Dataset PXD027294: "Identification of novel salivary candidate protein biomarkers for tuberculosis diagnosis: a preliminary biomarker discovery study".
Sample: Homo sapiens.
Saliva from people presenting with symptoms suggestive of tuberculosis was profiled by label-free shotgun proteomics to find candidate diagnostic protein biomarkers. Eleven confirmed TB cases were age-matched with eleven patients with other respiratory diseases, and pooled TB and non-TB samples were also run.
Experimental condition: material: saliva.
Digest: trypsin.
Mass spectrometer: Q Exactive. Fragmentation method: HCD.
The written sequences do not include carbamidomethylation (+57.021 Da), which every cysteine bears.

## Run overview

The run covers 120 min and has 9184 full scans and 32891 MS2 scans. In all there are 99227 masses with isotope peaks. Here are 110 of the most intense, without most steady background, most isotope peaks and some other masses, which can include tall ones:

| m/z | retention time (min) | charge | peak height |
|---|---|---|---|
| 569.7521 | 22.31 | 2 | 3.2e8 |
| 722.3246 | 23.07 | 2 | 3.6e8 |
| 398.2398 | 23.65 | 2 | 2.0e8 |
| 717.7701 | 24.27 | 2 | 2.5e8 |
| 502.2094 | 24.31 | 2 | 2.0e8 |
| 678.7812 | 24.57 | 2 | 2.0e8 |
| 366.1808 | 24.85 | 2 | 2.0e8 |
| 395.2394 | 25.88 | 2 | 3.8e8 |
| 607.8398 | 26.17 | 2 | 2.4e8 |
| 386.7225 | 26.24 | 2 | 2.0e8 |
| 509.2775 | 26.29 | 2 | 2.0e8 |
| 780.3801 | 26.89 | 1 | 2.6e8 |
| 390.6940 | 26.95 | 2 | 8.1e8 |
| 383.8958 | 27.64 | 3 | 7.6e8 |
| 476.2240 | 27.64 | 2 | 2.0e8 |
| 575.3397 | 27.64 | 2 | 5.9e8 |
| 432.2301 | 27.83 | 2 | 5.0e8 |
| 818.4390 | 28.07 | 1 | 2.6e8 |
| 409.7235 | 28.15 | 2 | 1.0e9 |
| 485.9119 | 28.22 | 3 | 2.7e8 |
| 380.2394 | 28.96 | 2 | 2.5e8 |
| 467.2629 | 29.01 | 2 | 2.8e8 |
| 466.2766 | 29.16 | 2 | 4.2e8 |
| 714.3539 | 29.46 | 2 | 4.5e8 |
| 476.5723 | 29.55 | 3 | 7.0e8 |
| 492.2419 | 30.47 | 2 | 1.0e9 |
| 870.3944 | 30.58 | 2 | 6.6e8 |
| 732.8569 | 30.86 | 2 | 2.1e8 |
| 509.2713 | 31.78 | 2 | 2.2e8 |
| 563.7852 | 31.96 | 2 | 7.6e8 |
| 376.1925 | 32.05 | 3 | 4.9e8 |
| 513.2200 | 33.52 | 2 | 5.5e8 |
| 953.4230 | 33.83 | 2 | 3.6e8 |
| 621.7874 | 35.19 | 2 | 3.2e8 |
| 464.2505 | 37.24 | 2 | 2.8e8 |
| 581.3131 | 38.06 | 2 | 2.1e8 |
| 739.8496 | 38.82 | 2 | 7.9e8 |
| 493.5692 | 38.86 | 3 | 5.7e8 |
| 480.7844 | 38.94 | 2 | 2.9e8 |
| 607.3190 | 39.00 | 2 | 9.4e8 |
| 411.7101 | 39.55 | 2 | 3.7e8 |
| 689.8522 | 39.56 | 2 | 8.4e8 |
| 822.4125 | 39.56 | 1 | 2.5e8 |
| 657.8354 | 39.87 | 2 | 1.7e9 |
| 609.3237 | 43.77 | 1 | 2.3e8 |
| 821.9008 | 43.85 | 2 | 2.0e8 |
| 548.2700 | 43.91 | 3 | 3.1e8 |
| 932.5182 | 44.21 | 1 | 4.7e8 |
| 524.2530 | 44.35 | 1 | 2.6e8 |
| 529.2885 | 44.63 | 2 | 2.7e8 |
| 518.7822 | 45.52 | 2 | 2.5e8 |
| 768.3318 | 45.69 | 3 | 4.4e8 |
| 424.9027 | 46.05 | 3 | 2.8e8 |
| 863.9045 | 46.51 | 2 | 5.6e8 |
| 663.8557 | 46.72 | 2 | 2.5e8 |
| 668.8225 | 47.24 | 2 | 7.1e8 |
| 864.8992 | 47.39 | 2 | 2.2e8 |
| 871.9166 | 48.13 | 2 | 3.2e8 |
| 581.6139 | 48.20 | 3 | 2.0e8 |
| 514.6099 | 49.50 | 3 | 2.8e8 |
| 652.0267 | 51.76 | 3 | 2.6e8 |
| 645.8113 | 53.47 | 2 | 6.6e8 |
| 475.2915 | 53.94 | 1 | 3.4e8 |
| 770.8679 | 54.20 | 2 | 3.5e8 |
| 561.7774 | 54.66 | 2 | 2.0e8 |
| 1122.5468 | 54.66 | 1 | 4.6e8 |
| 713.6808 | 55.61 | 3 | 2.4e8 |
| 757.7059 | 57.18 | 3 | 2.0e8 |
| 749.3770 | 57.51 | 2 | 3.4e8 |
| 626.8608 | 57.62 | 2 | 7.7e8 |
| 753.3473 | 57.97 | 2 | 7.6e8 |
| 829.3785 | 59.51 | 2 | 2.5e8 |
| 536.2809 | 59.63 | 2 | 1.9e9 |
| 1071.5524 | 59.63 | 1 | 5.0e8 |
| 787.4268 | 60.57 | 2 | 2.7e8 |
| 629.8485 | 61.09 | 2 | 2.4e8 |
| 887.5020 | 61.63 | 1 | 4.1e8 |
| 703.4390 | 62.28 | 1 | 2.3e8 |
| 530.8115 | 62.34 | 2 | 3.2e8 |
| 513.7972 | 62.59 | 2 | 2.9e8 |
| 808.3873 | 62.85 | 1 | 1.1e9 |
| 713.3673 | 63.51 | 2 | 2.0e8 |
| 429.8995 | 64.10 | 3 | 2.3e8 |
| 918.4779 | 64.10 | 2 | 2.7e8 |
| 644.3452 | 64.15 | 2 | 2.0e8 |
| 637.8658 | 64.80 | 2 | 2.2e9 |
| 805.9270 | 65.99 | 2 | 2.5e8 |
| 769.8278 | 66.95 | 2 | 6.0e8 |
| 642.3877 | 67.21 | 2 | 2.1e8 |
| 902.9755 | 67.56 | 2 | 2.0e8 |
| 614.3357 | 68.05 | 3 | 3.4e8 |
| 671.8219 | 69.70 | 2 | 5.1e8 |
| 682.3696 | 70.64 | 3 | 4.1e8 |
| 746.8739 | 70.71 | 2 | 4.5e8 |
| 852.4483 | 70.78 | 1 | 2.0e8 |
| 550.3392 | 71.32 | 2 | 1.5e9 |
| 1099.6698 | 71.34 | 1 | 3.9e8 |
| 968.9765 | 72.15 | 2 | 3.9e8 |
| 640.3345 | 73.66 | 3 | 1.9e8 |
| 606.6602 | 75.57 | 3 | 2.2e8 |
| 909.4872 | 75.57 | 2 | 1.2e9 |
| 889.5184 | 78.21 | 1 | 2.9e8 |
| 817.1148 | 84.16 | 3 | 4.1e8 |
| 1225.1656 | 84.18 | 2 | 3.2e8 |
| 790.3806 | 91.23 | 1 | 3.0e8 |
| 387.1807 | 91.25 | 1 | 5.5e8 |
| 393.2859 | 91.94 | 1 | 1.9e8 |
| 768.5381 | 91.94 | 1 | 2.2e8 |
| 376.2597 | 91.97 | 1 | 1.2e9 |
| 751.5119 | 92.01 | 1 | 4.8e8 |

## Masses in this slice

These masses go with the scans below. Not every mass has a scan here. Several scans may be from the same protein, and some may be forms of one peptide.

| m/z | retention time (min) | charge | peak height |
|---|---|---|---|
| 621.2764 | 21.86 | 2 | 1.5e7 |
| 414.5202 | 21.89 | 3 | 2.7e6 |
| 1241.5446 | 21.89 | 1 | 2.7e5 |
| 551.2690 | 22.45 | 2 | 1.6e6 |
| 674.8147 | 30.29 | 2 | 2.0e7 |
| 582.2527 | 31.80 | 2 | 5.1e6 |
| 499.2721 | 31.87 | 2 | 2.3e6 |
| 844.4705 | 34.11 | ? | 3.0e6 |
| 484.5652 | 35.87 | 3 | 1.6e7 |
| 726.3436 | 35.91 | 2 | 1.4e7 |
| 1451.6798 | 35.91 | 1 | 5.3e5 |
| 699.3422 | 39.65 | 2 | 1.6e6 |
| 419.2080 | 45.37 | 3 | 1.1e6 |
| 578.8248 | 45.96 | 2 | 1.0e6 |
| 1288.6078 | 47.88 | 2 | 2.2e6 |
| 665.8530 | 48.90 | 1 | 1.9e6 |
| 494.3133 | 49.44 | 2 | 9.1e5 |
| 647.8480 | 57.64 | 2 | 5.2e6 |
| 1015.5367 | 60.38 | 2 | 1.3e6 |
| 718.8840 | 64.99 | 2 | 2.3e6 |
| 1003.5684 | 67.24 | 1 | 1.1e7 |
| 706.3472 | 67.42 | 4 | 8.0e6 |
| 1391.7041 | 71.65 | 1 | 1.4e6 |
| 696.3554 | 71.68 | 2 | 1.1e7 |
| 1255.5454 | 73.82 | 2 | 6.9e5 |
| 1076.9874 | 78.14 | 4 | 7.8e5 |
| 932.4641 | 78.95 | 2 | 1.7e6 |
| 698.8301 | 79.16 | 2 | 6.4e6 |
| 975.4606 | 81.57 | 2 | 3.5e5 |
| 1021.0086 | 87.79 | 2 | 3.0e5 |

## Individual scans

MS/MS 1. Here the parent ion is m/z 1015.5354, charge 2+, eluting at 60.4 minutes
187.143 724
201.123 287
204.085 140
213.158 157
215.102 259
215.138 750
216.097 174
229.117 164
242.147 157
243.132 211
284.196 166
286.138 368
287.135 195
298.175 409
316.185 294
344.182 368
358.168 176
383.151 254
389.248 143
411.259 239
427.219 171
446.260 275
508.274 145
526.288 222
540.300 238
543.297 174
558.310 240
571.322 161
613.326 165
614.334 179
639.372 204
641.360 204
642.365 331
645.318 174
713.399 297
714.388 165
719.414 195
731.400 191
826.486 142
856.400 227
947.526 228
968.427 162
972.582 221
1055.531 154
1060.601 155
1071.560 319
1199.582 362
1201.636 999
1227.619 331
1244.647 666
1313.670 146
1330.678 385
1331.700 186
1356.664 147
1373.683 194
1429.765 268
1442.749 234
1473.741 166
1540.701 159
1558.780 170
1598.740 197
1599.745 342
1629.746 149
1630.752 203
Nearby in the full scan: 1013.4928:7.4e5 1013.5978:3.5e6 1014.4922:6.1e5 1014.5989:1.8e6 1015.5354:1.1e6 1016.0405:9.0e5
Possible sequences:
1) TITLEVEPSDTIENVKAK(carb) (20%)
2) TITLEVEPSDTIENVK(carb)AK (20%)
3) another sequence or form (60%)
The fragments leave the site open.
Annotation under the best match: 187.143 = a2+, 215.138 = b2+, 298.175 = b3-H2O+, 316.185 = b3+, 344.182 = internal-TLE, 389.248 = y3+, 411.259 = b4-H2O+, 540.300 = b5-H2O+, 558.310 = b5+, 639.372 = b6-H2O+, 731.400 = y6+, 1227.619 = y11-NH3+, 1244.647 = y11+, 1356.664 = y12-NH3+, 1373.683 = y12+

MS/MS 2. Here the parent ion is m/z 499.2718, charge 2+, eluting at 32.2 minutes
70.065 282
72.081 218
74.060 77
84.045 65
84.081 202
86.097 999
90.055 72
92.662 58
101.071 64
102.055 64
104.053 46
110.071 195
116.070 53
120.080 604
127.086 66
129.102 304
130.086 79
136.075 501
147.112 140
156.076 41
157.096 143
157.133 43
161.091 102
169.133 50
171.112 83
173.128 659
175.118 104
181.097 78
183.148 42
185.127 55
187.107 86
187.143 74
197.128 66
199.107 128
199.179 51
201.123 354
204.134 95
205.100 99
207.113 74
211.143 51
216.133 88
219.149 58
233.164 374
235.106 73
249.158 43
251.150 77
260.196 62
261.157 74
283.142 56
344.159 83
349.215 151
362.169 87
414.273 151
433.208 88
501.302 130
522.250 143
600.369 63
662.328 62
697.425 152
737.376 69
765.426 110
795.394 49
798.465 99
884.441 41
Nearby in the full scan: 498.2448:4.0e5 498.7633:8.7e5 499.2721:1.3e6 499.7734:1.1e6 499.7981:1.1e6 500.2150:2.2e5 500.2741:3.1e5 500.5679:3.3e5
Possible sequences:
1) LFSKPTYAA (55%)
2) another sequence or form (45%)
Annotation: 70.065 = imm. P, 74.060 = imm. T, 84.081 = imm. K-NH3, 86.097 = imm. L/I, 90.055 = y1+, 120.080 = imm. F, 136.075 = imm. Y, 161.091 = y2+, 233.164 = a2+, 261.157 = b2+, 344.159 = internal-PTY-H2O, 362.169 = internal-PTY, 522.250 = y5+, 737.376 = y7+, 884.441 = y8+

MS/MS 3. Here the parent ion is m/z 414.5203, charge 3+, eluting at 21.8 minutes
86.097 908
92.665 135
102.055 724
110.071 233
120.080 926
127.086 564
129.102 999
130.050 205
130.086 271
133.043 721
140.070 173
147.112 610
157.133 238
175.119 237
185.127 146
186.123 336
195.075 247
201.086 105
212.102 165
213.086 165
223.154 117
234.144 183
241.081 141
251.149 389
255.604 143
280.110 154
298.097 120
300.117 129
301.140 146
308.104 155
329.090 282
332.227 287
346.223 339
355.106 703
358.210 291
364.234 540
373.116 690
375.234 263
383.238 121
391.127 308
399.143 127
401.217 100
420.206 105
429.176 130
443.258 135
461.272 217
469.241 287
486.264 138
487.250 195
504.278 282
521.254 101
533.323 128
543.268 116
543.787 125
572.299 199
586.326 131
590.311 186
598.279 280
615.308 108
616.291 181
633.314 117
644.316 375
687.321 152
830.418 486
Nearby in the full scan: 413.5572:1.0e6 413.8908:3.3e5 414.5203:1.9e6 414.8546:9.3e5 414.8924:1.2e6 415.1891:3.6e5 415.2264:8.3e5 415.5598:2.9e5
Possible sequences:
1) ETCFAEEGK(carb)K (90%)
Annotation: 102.055 = a1+, 120.080 = imm. F, 129.102 = y1-H2O+, 130.086 = y1-NH3+, 133.043 = imm. C(cam), 147.112 = y1+, 213.086 = b2-H2O+, 358.210 = y3-NH3+, 373.116 = b3-H2O+, 375.234 = y3+, 391.127 = b3+, 486.264 = y4-H2O+, 487.250 = y4-NH3+, 504.278 = y4+, 615.308 = y5-H2O+, 616.291 = y5-NH3+, 633.314 = y5+

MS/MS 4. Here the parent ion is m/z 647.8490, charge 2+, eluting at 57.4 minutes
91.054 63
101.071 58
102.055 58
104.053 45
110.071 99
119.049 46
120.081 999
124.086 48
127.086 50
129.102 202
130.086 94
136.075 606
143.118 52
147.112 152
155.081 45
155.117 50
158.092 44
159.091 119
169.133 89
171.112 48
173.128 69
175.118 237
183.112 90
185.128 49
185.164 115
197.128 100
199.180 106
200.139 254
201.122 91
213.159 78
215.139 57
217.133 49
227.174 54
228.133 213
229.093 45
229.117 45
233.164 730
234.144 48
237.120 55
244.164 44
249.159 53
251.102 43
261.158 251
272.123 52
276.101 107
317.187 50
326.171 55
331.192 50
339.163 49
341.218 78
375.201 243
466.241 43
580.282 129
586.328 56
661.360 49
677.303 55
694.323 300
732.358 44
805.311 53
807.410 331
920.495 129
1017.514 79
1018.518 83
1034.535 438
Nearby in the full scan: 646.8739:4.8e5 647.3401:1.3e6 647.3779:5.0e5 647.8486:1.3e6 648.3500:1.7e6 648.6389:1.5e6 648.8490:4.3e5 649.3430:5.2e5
Possible sequences:
1) FINLLNNYQR (99%)
Annotation: 101.071 = imm. Q, 120.081 = imm. F, 136.075 = imm. Y, 158.092 = y1-NH3+, 175.118 = y1+, 199.180 = internal-LL-CO, 200.139 = internal-IN-CO, 227.174 = internal-LL, 228.133 = internal-IN, 229.093 = internal-NN, 233.164 = a2+, 261.158 = b2+, 341.218 = internal-INL, 375.201 = b3+, 466.241 = y3+, 580.282 = y4+, 677.303 = y5-NH3+, 694.323 = y5+, 807.410 = y6+, 920.495 = y7+, 1017.514 = y8-NH3+, 1018.518 = y8-NH3+ isotope, 1034.535 = y8+

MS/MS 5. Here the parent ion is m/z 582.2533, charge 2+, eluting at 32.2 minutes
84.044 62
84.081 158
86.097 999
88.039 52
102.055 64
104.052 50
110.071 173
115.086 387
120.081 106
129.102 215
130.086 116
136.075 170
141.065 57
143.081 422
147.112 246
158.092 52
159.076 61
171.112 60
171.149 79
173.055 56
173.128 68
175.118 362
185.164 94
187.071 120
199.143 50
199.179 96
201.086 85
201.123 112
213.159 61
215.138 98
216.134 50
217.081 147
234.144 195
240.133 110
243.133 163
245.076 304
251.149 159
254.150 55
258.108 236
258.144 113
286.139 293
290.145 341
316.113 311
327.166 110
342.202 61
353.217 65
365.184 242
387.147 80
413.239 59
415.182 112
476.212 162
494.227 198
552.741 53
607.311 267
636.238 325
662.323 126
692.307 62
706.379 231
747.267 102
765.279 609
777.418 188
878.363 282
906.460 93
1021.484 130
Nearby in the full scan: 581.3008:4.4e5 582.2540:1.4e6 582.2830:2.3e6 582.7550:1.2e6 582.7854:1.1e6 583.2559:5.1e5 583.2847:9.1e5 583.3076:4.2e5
Possible sequences:
1) GDLLECADDR (99%)
Annotation: 84.044 = imm. E-H2O, 86.097 = imm. L/I, 88.039 = imm. D, 102.055 = imm. E, 158.092 = y1-NH3+, 173.055 = b2+, 175.118 = y1+, 258.144 = a3+, 286.139 = b3+, 290.145 = y2+, 342.202 = internal-DLL, 476.212 = y4+, 636.238 = y5+, 747.267 = y6-H2O+, 765.279 = y6+, 878.363 = y7+

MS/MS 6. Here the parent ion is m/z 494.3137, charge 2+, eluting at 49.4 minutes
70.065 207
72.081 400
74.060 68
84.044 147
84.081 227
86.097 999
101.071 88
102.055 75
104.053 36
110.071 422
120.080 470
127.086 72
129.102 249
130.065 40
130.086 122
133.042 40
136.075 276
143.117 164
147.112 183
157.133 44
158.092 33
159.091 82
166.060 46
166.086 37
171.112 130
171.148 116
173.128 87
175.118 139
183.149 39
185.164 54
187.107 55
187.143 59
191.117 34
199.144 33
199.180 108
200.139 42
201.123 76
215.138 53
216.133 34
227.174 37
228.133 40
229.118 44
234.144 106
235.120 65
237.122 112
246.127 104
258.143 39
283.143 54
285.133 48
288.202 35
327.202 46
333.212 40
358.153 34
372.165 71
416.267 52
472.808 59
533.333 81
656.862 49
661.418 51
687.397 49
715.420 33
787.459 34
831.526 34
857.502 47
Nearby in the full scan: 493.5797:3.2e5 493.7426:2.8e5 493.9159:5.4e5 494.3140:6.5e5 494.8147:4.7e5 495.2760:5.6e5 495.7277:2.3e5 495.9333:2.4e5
Possible sequences:
1) (carb)-LGLKSLVSK (65%)
2) another sequence or form (35%)
Annotation: 72.081 = imm. V, 84.081 = imm. K-NH3, 86.097 = imm. L/I, 129.102 = a1+, 130.086 = y1-NH3+, 147.112 = y1+, 215.138 = y4-NH3++, 216.133 = y2-H2O+, 234.144 = y2+, 327.202 = b3+, 333.212 = y3+, 416.267 = y8++, 661.418 = y6+, 831.526 = y8+

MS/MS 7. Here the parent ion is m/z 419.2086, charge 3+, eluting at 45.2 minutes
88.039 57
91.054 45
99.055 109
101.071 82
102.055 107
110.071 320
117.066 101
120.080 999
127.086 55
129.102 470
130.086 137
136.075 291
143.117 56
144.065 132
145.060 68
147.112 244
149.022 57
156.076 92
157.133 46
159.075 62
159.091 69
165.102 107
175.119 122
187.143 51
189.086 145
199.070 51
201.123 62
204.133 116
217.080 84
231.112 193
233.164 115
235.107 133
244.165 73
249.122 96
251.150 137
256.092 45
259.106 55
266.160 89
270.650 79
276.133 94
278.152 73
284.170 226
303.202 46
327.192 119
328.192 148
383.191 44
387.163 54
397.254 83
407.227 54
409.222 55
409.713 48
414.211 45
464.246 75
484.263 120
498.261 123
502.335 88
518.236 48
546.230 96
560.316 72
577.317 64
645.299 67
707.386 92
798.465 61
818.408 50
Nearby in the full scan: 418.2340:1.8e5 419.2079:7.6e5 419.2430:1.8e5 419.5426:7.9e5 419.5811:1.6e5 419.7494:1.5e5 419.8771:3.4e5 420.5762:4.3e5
Possible sequences:
1) GSEFQFYLHK (99%)
Annotation: 101.071 = imm. Q, 102.055 = imm. E, 110.071 = imm. H, 117.066 = a2+, 120.080 = imm. F, 129.102 = y1-H2O+, 130.086 = y1-NH3+, 136.075 = imm. Y, 145.060 = b2+, 147.112 = y1+, 256.092 = b3-H2O+, 266.160 = y2-H2O+, 284.170 = y2+, 397.254 = y3+, 409.713 = y6-NH3++, 414.211 = internal-YLH, 560.316 = y4+, 707.386 = y5+

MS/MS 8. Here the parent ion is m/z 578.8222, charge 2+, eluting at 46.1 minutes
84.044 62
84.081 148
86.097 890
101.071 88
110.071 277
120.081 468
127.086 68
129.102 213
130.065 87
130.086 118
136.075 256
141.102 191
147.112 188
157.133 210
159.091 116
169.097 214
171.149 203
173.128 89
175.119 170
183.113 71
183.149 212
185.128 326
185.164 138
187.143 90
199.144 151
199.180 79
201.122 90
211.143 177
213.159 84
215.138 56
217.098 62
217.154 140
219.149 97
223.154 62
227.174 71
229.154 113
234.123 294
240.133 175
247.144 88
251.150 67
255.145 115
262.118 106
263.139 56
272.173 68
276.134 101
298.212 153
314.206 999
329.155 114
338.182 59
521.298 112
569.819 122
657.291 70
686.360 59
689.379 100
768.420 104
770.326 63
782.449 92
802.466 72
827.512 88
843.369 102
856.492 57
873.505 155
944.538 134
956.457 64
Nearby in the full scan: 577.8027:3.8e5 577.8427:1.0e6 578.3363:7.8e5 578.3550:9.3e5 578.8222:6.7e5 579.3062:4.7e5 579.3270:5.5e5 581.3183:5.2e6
Possible sequences: no peptide assigned

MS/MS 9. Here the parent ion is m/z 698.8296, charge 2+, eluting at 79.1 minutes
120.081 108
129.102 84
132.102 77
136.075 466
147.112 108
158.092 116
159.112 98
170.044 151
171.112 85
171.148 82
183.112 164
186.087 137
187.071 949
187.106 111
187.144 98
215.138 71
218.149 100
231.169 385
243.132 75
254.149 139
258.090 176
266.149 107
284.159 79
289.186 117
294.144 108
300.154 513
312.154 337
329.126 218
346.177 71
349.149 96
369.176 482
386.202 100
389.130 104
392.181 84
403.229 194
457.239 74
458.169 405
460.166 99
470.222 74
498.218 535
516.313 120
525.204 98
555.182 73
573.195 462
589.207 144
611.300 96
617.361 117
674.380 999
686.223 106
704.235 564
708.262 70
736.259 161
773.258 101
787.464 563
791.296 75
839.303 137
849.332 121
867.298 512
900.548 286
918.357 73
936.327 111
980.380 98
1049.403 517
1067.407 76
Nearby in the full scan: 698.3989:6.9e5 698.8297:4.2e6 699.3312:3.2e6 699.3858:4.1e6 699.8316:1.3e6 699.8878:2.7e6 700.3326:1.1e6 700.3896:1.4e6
Possible sequences:
1) MPCAEDYLSVVL (99%)
Annotation: 132.102 = y1+, 136.075 = imm. Y, 231.169 = y2+, 329.126 = internal-PCA, 389.130 = b3+, 392.181 = internal-DYL, 458.169 = internal-PCAE, 460.166 = b4+, 573.195 = internal-PCAED, 589.207 = b5+, 686.223 = b6-H2O+, 704.235 = b6+, 736.259 = internal-PCAEDY, 839.303 = a7+, 867.298 = b7+, 980.380 = b8+, 1049.403 = b9-H2O+, 1067.407 = b9+

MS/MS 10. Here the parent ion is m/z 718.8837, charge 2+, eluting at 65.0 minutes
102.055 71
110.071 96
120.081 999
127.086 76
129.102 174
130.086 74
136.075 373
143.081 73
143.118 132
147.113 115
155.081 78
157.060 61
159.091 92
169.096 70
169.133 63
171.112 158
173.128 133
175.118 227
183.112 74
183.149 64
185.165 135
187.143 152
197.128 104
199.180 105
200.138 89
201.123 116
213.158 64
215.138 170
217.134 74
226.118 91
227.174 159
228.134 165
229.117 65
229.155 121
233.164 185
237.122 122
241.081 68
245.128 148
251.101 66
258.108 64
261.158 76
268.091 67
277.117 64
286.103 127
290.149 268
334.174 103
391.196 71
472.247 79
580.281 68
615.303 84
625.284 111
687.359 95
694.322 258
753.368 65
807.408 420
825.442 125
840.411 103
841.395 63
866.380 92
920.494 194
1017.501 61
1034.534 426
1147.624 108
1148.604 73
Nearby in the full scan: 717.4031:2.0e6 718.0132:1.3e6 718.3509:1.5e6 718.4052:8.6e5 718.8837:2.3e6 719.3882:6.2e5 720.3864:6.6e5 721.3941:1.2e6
Relative to scan 4, the neutral mass is about 142.07 Da heavier. Shared peaks include that scan's y1+, y4+, y5+, y6+, y7+ and y8+.
Possible sequences:
1) AAFINLLNNYQR (99%)
Annotation: 120.081 = imm. F, 136.075 = imm. Y, 143.081 = b2+, 175.118 = y1+, 199.180 = internal-LL-CO, 200.138 = internal-IN-CO, 227.174 = internal-LL, 228.134 = internal-IN, 233.164 = internal-FI-CO, 261.158 = internal-FI, 290.149 = b3+, 580.281 = y4+, 694.322 = y5+, 807.408 = y6+, 920.494 = y7+, 1017.501 = y8-NH3+, 1034.534 = y8+, 1147.624 = y9+

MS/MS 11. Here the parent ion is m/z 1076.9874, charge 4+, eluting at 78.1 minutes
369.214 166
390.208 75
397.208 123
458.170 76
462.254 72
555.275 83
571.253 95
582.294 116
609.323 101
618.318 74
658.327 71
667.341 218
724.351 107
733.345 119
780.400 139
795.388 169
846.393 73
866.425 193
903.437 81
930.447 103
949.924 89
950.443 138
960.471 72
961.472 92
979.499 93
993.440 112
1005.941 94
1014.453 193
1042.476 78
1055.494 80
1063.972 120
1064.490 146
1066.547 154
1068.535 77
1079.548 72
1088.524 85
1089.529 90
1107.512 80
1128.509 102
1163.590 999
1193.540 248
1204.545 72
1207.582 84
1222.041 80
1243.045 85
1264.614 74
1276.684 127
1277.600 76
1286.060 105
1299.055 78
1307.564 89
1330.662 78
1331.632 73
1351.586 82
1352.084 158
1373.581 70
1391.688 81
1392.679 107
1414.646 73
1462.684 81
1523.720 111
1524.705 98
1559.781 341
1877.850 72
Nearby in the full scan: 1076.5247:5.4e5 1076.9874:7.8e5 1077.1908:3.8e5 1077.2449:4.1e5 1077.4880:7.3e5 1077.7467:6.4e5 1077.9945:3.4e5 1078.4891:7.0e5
Possible sequences:
1) ECCEKPLLEKSHCIAEVE(co2)NDEMPADLPSLAADFVESK (5%)
2) ECCEKPLLEKSHCIAEVENDE(co2)MPADLPSLAADFVESK (5%)
3) ECCE(co2)KPLLEKSHCIAEVENDEMPADLPSLAADFVESK (5%)
4) ECCEKPLLE(co2)KSHCIAEVENDEMPADLPSLAADFVESK (5%)
5) another sequence or form (80%)
The fragments leave the site open.
Annotation under the best match: 369.214 = internal-PSLA, 397.208 = internal-PADL, 462.254 = y4+, 555.275 = internal-PSLAAD, 571.253 = b9-H2O++, 582.294 = y11++, 609.323 = y5+, 724.351 = y6+, 780.400 = y15++, 795.388 = y7+, 866.425 = y8+, 979.499 = y9+, 1042.476 = b17++, 1066.547 = y10+, 1163.590 = y11+, 1276.684 = y12+, 1299.055 = b21-H2O++, 1373.581 = b22++, 1391.688 = y13+, 1559.781 = y15+

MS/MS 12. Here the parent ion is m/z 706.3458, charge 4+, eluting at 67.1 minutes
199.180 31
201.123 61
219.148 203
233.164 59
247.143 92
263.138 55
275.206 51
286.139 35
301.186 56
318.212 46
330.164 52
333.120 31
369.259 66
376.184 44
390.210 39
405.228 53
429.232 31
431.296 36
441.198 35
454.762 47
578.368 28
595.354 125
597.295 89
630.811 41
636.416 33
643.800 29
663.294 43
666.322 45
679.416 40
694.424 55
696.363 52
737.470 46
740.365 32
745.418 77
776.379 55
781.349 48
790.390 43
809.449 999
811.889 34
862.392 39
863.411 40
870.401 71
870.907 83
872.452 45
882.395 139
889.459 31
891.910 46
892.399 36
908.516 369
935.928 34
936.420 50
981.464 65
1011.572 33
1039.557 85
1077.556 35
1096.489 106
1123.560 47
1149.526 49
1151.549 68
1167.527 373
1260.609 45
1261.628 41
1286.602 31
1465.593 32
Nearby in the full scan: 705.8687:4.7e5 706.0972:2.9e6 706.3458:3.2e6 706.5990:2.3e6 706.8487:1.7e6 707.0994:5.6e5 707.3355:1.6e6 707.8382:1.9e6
Possible sequences: unidentified

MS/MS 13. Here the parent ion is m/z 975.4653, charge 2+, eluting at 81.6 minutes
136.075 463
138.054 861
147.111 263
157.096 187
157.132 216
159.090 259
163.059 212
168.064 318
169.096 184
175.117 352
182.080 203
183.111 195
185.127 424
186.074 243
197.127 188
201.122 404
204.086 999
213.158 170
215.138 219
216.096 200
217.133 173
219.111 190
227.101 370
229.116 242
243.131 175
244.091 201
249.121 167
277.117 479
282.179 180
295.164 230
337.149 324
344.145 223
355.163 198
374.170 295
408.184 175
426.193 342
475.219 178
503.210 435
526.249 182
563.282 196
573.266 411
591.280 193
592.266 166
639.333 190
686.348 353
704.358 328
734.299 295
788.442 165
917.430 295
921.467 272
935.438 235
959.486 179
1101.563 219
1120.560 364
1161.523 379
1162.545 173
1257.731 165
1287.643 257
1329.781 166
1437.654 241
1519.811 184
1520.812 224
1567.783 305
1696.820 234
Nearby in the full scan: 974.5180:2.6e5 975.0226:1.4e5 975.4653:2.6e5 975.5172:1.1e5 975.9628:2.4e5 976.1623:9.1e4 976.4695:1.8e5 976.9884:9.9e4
Possible sequences:
1) EVGSAFIGSSPEFEFALY (90%)
Annotation: 136.075 = imm. Y, 182.080 = y1+, 201.122 = a2+, 216.096 = internal-GSA, 229.116 = b2+, 295.164 = y2+, 355.163 = b4-H2O+, 374.170 = internal-PEF, 426.193 = b5-H2O+, 503.210 = internal-PEFE, 563.282 = a6+, 573.266 = b6-H2O+, 591.280 = b6+, 686.348 = b7-H2O+, 704.358 = b7+, 917.430 = b10-H2O+, 935.438 = b10+, 1161.523 = b12+, 1437.654 = b14+

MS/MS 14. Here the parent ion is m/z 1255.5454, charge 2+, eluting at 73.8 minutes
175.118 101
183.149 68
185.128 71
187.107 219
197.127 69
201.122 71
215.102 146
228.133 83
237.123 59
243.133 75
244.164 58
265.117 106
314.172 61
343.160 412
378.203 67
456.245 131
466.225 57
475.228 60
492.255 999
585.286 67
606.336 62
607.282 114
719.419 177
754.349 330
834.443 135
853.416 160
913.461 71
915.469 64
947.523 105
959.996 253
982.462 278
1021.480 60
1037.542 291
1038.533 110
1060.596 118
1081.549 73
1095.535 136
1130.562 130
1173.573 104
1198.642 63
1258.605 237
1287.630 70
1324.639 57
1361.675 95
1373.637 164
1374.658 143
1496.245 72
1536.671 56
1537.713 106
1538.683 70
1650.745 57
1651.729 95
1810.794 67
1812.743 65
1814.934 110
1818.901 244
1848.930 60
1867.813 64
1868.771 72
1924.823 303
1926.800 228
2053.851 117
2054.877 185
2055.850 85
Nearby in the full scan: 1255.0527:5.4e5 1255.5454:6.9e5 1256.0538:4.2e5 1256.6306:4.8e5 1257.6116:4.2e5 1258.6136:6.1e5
Possible sequences:
1) DVQLEGGCNYDYIEVFDGPYR picked at isotope +1 (80%)
2) DVQLEGGCN(deam)YDYIEVFDGPYR (10%)
The 1 Da shift has two readings: isotope or deamidation.
Annotation under the best match: 175.118 = y1+, 187.107 = a2+, 215.102 = b2+, 228.133 = internal-VQ, 243.133 = internal-LE, 343.160 = b3+, 456.245 = b4+, 475.228 = y4-NH3+, 492.255 = y4+, 585.286 = b5+, 607.282 = y5+, 754.349 = y6+, 853.416 = y7+, 982.462 = y8+, 1095.535 = y9+, 1258.605 = y10+, 1373.637 = y11+, 1650.745 = y13+, 1810.794 = y14+, 1867.813 = y15+, 1924.823 = y16+, 2053.851 = y17+

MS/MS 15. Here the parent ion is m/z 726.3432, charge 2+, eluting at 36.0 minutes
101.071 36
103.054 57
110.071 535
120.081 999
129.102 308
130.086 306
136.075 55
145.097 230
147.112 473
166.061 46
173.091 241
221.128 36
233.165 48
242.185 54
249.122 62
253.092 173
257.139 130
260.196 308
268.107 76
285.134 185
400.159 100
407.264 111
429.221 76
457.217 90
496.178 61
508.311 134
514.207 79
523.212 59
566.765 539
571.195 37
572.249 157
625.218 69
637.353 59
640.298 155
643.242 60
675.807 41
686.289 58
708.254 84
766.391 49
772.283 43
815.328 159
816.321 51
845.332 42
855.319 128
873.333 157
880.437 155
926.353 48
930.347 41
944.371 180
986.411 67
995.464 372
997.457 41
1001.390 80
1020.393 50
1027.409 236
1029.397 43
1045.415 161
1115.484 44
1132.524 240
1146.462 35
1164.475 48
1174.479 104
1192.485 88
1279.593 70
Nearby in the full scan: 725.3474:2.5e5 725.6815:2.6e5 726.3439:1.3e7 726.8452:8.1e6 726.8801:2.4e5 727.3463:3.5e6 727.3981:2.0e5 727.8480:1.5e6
Possible sequences:
1) TAFHDNEETFLK (99%)
Annotation: 110.071 = imm. H, 120.081 = imm. F, 129.102 = y1-H2O+, 130.086 = y1-NH3+, 145.097 = a2+, 147.112 = y1+, 173.091 = b2+, 221.128 = internal-TF-CO, 242.185 = y2-H2O+, 249.122 = internal-TF, 253.092 = internal-HD, 257.139 = internal-FH-CO, 260.196 = y2+, 285.134 = internal-FH, 400.159 = internal-FHD, 407.264 = y3+, 429.221 = a4+, 457.217 = b4+, 496.178 = internal-HDNE, 508.311 = y4+, 514.207 = b9-H2O++, 523.212 = b9++, 566.765 = y9++, 572.249 = b5+, 637.353 = y5+, 640.298 = y10++, 686.289 = b6+, 766.391 = y6+, 815.328 = b7+, 880.437 = y7+, 926.353 = b8-H2O+, 944.371 = b8+, 995.464 = y8+, 1027.409 = b9-H2O+, 1045.415 = b9+, 1132.524 = y9+, 1174.479 = b10-H2O+, 1192.485 = b10+, 1279.593 = y10+

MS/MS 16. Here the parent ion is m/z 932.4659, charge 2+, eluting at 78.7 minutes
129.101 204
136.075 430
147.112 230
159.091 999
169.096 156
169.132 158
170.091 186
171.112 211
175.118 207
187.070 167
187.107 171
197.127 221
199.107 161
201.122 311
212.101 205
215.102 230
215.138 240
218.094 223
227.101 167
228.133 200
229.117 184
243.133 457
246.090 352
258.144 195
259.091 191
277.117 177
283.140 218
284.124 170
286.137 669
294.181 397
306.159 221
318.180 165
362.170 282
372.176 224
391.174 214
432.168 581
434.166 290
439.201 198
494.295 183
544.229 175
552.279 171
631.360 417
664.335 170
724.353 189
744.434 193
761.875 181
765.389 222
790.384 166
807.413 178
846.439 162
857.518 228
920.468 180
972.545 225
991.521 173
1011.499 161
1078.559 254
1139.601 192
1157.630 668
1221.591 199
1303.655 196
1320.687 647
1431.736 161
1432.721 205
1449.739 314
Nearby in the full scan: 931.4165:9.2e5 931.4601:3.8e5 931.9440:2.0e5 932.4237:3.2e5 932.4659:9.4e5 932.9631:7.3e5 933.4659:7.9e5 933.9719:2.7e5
Possible sequences:
1) GDLEEYGQDLLHTVFK (90%)
Annotation: 129.101 = y1-H2O+, 136.075 = imm. Y, 147.112 = y1+, 258.144 = a3+, 286.137 = b3+, 294.181 = y2+, 372.176 = internal-LEE, 494.295 = y4+, 544.229 = b5+, 631.360 = y5+, 744.434 = y6+, 846.439 = y14++, 857.518 = y7+, 972.545 = y8+, 1139.601 = y10-H2O+, 1157.630 = y10+, 1303.655 = y11-NH3+, 1320.687 = y11+, 1431.736 = y12-H2O+, 1432.721 = y12-NH3+, 1449.739 = y12+

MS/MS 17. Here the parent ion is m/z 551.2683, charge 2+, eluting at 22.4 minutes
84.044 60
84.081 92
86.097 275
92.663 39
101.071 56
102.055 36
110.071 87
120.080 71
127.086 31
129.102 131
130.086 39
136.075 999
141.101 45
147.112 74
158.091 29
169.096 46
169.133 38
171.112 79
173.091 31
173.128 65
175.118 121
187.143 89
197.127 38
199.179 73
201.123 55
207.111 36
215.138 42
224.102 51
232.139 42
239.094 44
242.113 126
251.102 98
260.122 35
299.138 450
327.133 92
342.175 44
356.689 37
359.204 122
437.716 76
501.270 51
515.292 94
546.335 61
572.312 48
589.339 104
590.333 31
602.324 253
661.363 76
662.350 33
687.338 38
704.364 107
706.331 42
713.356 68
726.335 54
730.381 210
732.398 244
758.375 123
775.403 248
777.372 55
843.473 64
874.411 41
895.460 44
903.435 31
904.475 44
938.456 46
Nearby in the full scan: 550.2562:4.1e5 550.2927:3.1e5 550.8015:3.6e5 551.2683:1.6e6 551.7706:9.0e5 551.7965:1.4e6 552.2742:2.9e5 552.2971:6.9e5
Possible sequences:
1) YYADSVK(carb)GR (85%)
2) another sequence or form (15%)
Annotation: 136.075 = imm. Y, 158.091 = y1-NH3+, 175.118 = y1+, 232.139 = y2+, 299.138 = a2+, 327.133 = b2+, 572.312 = y5-NH3+, 589.339 = y5+, 687.338 = y6-NH3+, 704.364 = y6+, 758.375 = y7-NH3+, 775.403 = y7+, 938.456 = y8+

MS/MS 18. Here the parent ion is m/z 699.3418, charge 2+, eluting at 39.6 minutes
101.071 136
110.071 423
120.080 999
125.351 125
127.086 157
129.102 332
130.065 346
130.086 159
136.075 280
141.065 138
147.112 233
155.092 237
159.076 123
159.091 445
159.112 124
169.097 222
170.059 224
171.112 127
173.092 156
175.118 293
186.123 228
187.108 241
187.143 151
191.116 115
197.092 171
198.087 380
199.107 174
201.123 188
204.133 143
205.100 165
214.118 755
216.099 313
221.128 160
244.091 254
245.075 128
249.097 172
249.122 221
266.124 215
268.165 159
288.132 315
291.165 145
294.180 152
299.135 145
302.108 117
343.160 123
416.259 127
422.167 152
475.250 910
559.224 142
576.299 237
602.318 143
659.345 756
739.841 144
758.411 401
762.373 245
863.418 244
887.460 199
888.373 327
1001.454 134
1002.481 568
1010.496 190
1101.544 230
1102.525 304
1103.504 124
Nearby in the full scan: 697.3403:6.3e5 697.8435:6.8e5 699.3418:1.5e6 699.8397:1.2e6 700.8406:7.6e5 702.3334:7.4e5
Possible sequences:
1) ASGATFTWTPSSGK (99%)
Annotation: 120.080 = imm. F, 129.102 = y1-H2O+, 130.086 = y1-NH3+, 141.065 = b2-H2O+, 147.112 = y1+, 159.076 = b2+, 159.091 = imm. W, 186.123 = y2-H2O+, 187.108 = y2-NH3+, 198.087 = b3-H2O+, 204.133 = y2+, 216.099 = b3+, 291.165 = y3+, 475.250 = y5+, 576.299 = y6+, 762.373 = y7+, 863.418 = y8+, 1002.481 = b10-H2O+, 1010.496 = y9+

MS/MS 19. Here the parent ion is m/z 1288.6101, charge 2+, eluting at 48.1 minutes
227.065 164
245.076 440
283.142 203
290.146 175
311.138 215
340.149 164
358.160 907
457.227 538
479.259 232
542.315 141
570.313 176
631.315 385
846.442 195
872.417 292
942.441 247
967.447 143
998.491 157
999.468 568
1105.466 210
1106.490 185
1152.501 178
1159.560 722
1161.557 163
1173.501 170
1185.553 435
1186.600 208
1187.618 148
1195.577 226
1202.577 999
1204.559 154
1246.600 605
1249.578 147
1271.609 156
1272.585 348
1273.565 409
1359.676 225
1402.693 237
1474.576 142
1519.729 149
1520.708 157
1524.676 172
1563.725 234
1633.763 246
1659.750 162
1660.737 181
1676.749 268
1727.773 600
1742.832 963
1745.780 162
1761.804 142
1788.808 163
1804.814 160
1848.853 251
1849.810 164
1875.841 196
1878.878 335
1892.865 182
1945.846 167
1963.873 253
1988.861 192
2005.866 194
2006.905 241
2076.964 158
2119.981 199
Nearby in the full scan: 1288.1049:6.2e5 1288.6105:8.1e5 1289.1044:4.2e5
Possible sequences:
1) EDIVLNSQNCISPSETRNQ(deam)VDR picked at isotope +1 (50%)
2) EDIVLNSQNCISPSETRN(deam)QVDR picked at isotope +1 (40%)
Annotation under the best match: 227.065 = b2-H2O+, 245.076 = b2+, 290.146 = y2+, 340.149 = b3-H2O+, 358.160 = b3+, 457.227 = b4+, 542.315 = a5+, 570.313 = b5+, 872.417 = y7-NH3+, 1173.501 = b10+, 1185.553 = y10-NH3+, 1202.577 = y10+, 1271.609 = y11-H2O+, 1272.585 = y11-NH3+, 1402.693 = y12+, 1659.750 = y14-NH3+, 1676.749 = y14+, 1804.814 = y15+, 1988.861 = y17-NH3+, 2005.866 = y17+

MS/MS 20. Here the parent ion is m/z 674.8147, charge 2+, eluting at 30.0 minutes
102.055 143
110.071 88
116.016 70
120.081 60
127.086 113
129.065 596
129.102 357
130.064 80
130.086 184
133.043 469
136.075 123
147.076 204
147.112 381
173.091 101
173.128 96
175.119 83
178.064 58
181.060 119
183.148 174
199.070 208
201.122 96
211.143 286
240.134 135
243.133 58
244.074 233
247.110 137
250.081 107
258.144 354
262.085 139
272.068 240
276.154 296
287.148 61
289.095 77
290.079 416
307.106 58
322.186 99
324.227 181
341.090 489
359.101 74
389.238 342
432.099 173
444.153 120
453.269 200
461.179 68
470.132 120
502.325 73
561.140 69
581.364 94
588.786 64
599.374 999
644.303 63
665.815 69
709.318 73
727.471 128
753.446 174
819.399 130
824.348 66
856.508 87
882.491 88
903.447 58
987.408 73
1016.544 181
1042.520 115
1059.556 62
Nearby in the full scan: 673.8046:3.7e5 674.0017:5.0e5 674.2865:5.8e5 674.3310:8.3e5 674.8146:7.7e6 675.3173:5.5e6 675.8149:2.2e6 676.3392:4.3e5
Possible sequences: none found

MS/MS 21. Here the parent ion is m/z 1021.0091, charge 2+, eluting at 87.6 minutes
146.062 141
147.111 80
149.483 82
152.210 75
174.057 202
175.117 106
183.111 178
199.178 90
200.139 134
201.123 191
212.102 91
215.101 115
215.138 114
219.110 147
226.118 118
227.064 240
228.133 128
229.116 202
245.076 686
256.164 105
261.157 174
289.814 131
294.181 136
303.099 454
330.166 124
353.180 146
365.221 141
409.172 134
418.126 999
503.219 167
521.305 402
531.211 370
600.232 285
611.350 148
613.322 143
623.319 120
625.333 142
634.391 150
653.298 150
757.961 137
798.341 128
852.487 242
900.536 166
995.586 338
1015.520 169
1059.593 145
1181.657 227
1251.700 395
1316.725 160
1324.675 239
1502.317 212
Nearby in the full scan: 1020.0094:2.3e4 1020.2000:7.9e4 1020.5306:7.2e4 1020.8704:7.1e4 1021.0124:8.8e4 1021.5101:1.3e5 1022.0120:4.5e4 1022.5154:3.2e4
Possible sequences:
1) (ac)-MEDLCVANTLFALNLFK (99%)
Annotation: 146.062 = a1+, 147.111 = y1+, 174.057 = b1+, 294.181 = y2+, 303.099 = b2+, 418.126 = b3+, 521.305 = y4+, 531.211 = b4+, 634.391 = y5+, 852.487 = y7+, 1251.700 = y11+

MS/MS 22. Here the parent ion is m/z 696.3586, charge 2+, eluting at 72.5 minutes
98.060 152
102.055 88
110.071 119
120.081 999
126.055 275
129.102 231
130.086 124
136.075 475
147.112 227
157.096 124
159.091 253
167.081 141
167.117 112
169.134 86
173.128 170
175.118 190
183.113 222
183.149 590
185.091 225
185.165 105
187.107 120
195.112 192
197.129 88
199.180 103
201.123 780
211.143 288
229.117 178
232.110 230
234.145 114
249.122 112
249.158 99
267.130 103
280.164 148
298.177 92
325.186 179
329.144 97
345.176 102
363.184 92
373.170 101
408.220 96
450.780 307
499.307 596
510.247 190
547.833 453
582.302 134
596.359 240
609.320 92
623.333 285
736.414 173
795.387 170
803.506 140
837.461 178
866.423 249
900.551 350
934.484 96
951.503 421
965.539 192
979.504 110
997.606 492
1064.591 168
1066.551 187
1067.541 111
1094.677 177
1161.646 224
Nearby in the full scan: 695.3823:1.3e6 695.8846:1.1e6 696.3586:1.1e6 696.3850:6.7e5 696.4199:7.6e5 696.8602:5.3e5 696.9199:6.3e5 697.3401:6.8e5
Possible sequences:
1) DLPSLAADFVESK (99%)
Annotation: 102.055 = imm. E, 120.081 = imm. F, 129.102 = y1-H2O+, 130.086 = y1-NH3+, 147.112 = y1+, 201.123 = a2+, 229.117 = b2+, 234.145 = y2+, 298.177 = a3+, 345.176 = y3-H2O+, 363.184 = y3+, 582.302 = y11++, 609.320 = y5+, 795.387 = y7+, 866.423 = y8+, 979.504 = y9+, 1066.551 = y10+

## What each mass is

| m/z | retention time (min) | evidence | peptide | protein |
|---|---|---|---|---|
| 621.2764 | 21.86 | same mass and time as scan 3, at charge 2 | ETCFAEEGK(carb)K | ALB |
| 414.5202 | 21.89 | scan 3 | ETCFAEEGK(carb)K | ALB |
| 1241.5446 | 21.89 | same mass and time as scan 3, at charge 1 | ETCFAEEGK(carb)K | ALB |
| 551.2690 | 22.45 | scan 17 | YYADSVK(carb)GR | Immunoglobulin alpha-2 heavy chain (P0DOX2) (or a close relative) |
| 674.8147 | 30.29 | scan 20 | unknown | - |
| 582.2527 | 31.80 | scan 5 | GDLLECADDR | ALB |
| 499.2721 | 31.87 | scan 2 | LFSKPTYAA (uncertain) | ENDOU, if the peptide is right |
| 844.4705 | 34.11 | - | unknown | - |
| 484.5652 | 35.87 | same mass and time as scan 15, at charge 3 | TAFHDNEETFLK | ALB |
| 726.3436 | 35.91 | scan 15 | TAFHDNEETFLK | ALB |
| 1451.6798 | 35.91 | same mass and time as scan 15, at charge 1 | TAFHDNEETFLK | ALB |
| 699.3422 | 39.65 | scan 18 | ASGATFTWTPSSGK | Immunoglobulin alpha-2 heavy chain (P0DOX2) (or a close relative) |
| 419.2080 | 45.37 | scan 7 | GSEFQFYLHK | CA6 |
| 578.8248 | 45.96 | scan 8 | unknown | - |
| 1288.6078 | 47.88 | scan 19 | EDIVLNSQNCISPSETRNQ(deam)VDR picked at isotope +1 (uncertain) | ENDOU |
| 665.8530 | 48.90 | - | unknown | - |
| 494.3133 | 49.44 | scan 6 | (carb)-LGLKSLVSK (uncertain) | H1-4 (or a close relative), if the peptide is right |
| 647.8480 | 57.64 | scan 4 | FINLLNNYQR | ENDOU |
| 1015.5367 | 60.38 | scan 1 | TITLEVEPSDTIENVKAK(carb) (only a guess) | UBA52 (or a close relative), if the peptide is right |
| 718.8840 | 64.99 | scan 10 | AAFINLLNNYQR | ENDOU |
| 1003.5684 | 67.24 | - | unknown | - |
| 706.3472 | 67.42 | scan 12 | unknown | - |
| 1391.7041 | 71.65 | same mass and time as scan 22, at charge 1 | DLPSLAADFVESK | ALB |
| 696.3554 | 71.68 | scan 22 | DLPSLAADFVESK | ALB |
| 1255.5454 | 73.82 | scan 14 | DVQLEGGCNYDYIEVFDGPYR picked at isotope +1 (uncertain) | DMBT1 |
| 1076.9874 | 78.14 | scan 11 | ECCEKPLLEKSHCIAEVE(co2)NDEMPADLPSLAADFVESK (only a guess) | ALB, if the peptide is right |
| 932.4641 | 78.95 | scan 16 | GDLEEYGQDLLHTVFK | NAMPT |
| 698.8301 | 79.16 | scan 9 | MPCAEDYLSVVL | ALB |
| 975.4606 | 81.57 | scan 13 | EVGSAFIGSSPEFEFALY | ENDOU |
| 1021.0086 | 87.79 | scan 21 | (ac)-MEDLCVANTLFALNLFK | SERPINB2 |

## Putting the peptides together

- Scans 3, 5, 9, 15 and 22: 5 peptides of Albumin (ALB, P02768). These scans cover residues 149-160, 272-281, 325-337, 470-481 and 589-598 of its 609 residues. Scan 11 may belong here too.
- Scans 4, 10, 13 and 19: 4 peptides of Uridylate-specific endoribonuclease (ENDOU, P21128). These scans cover residues 159-180, 200-211 and 344-361 of its 410 residues. Scan 2 may belong here too.
- Scans 17 and 18: 2 peptides of Immunoglobulin alpha-2 heavy chain (P0DOX2). These scans cover residues 58-66 and 257-270 of its 455 residues. Each could also come from a close relative.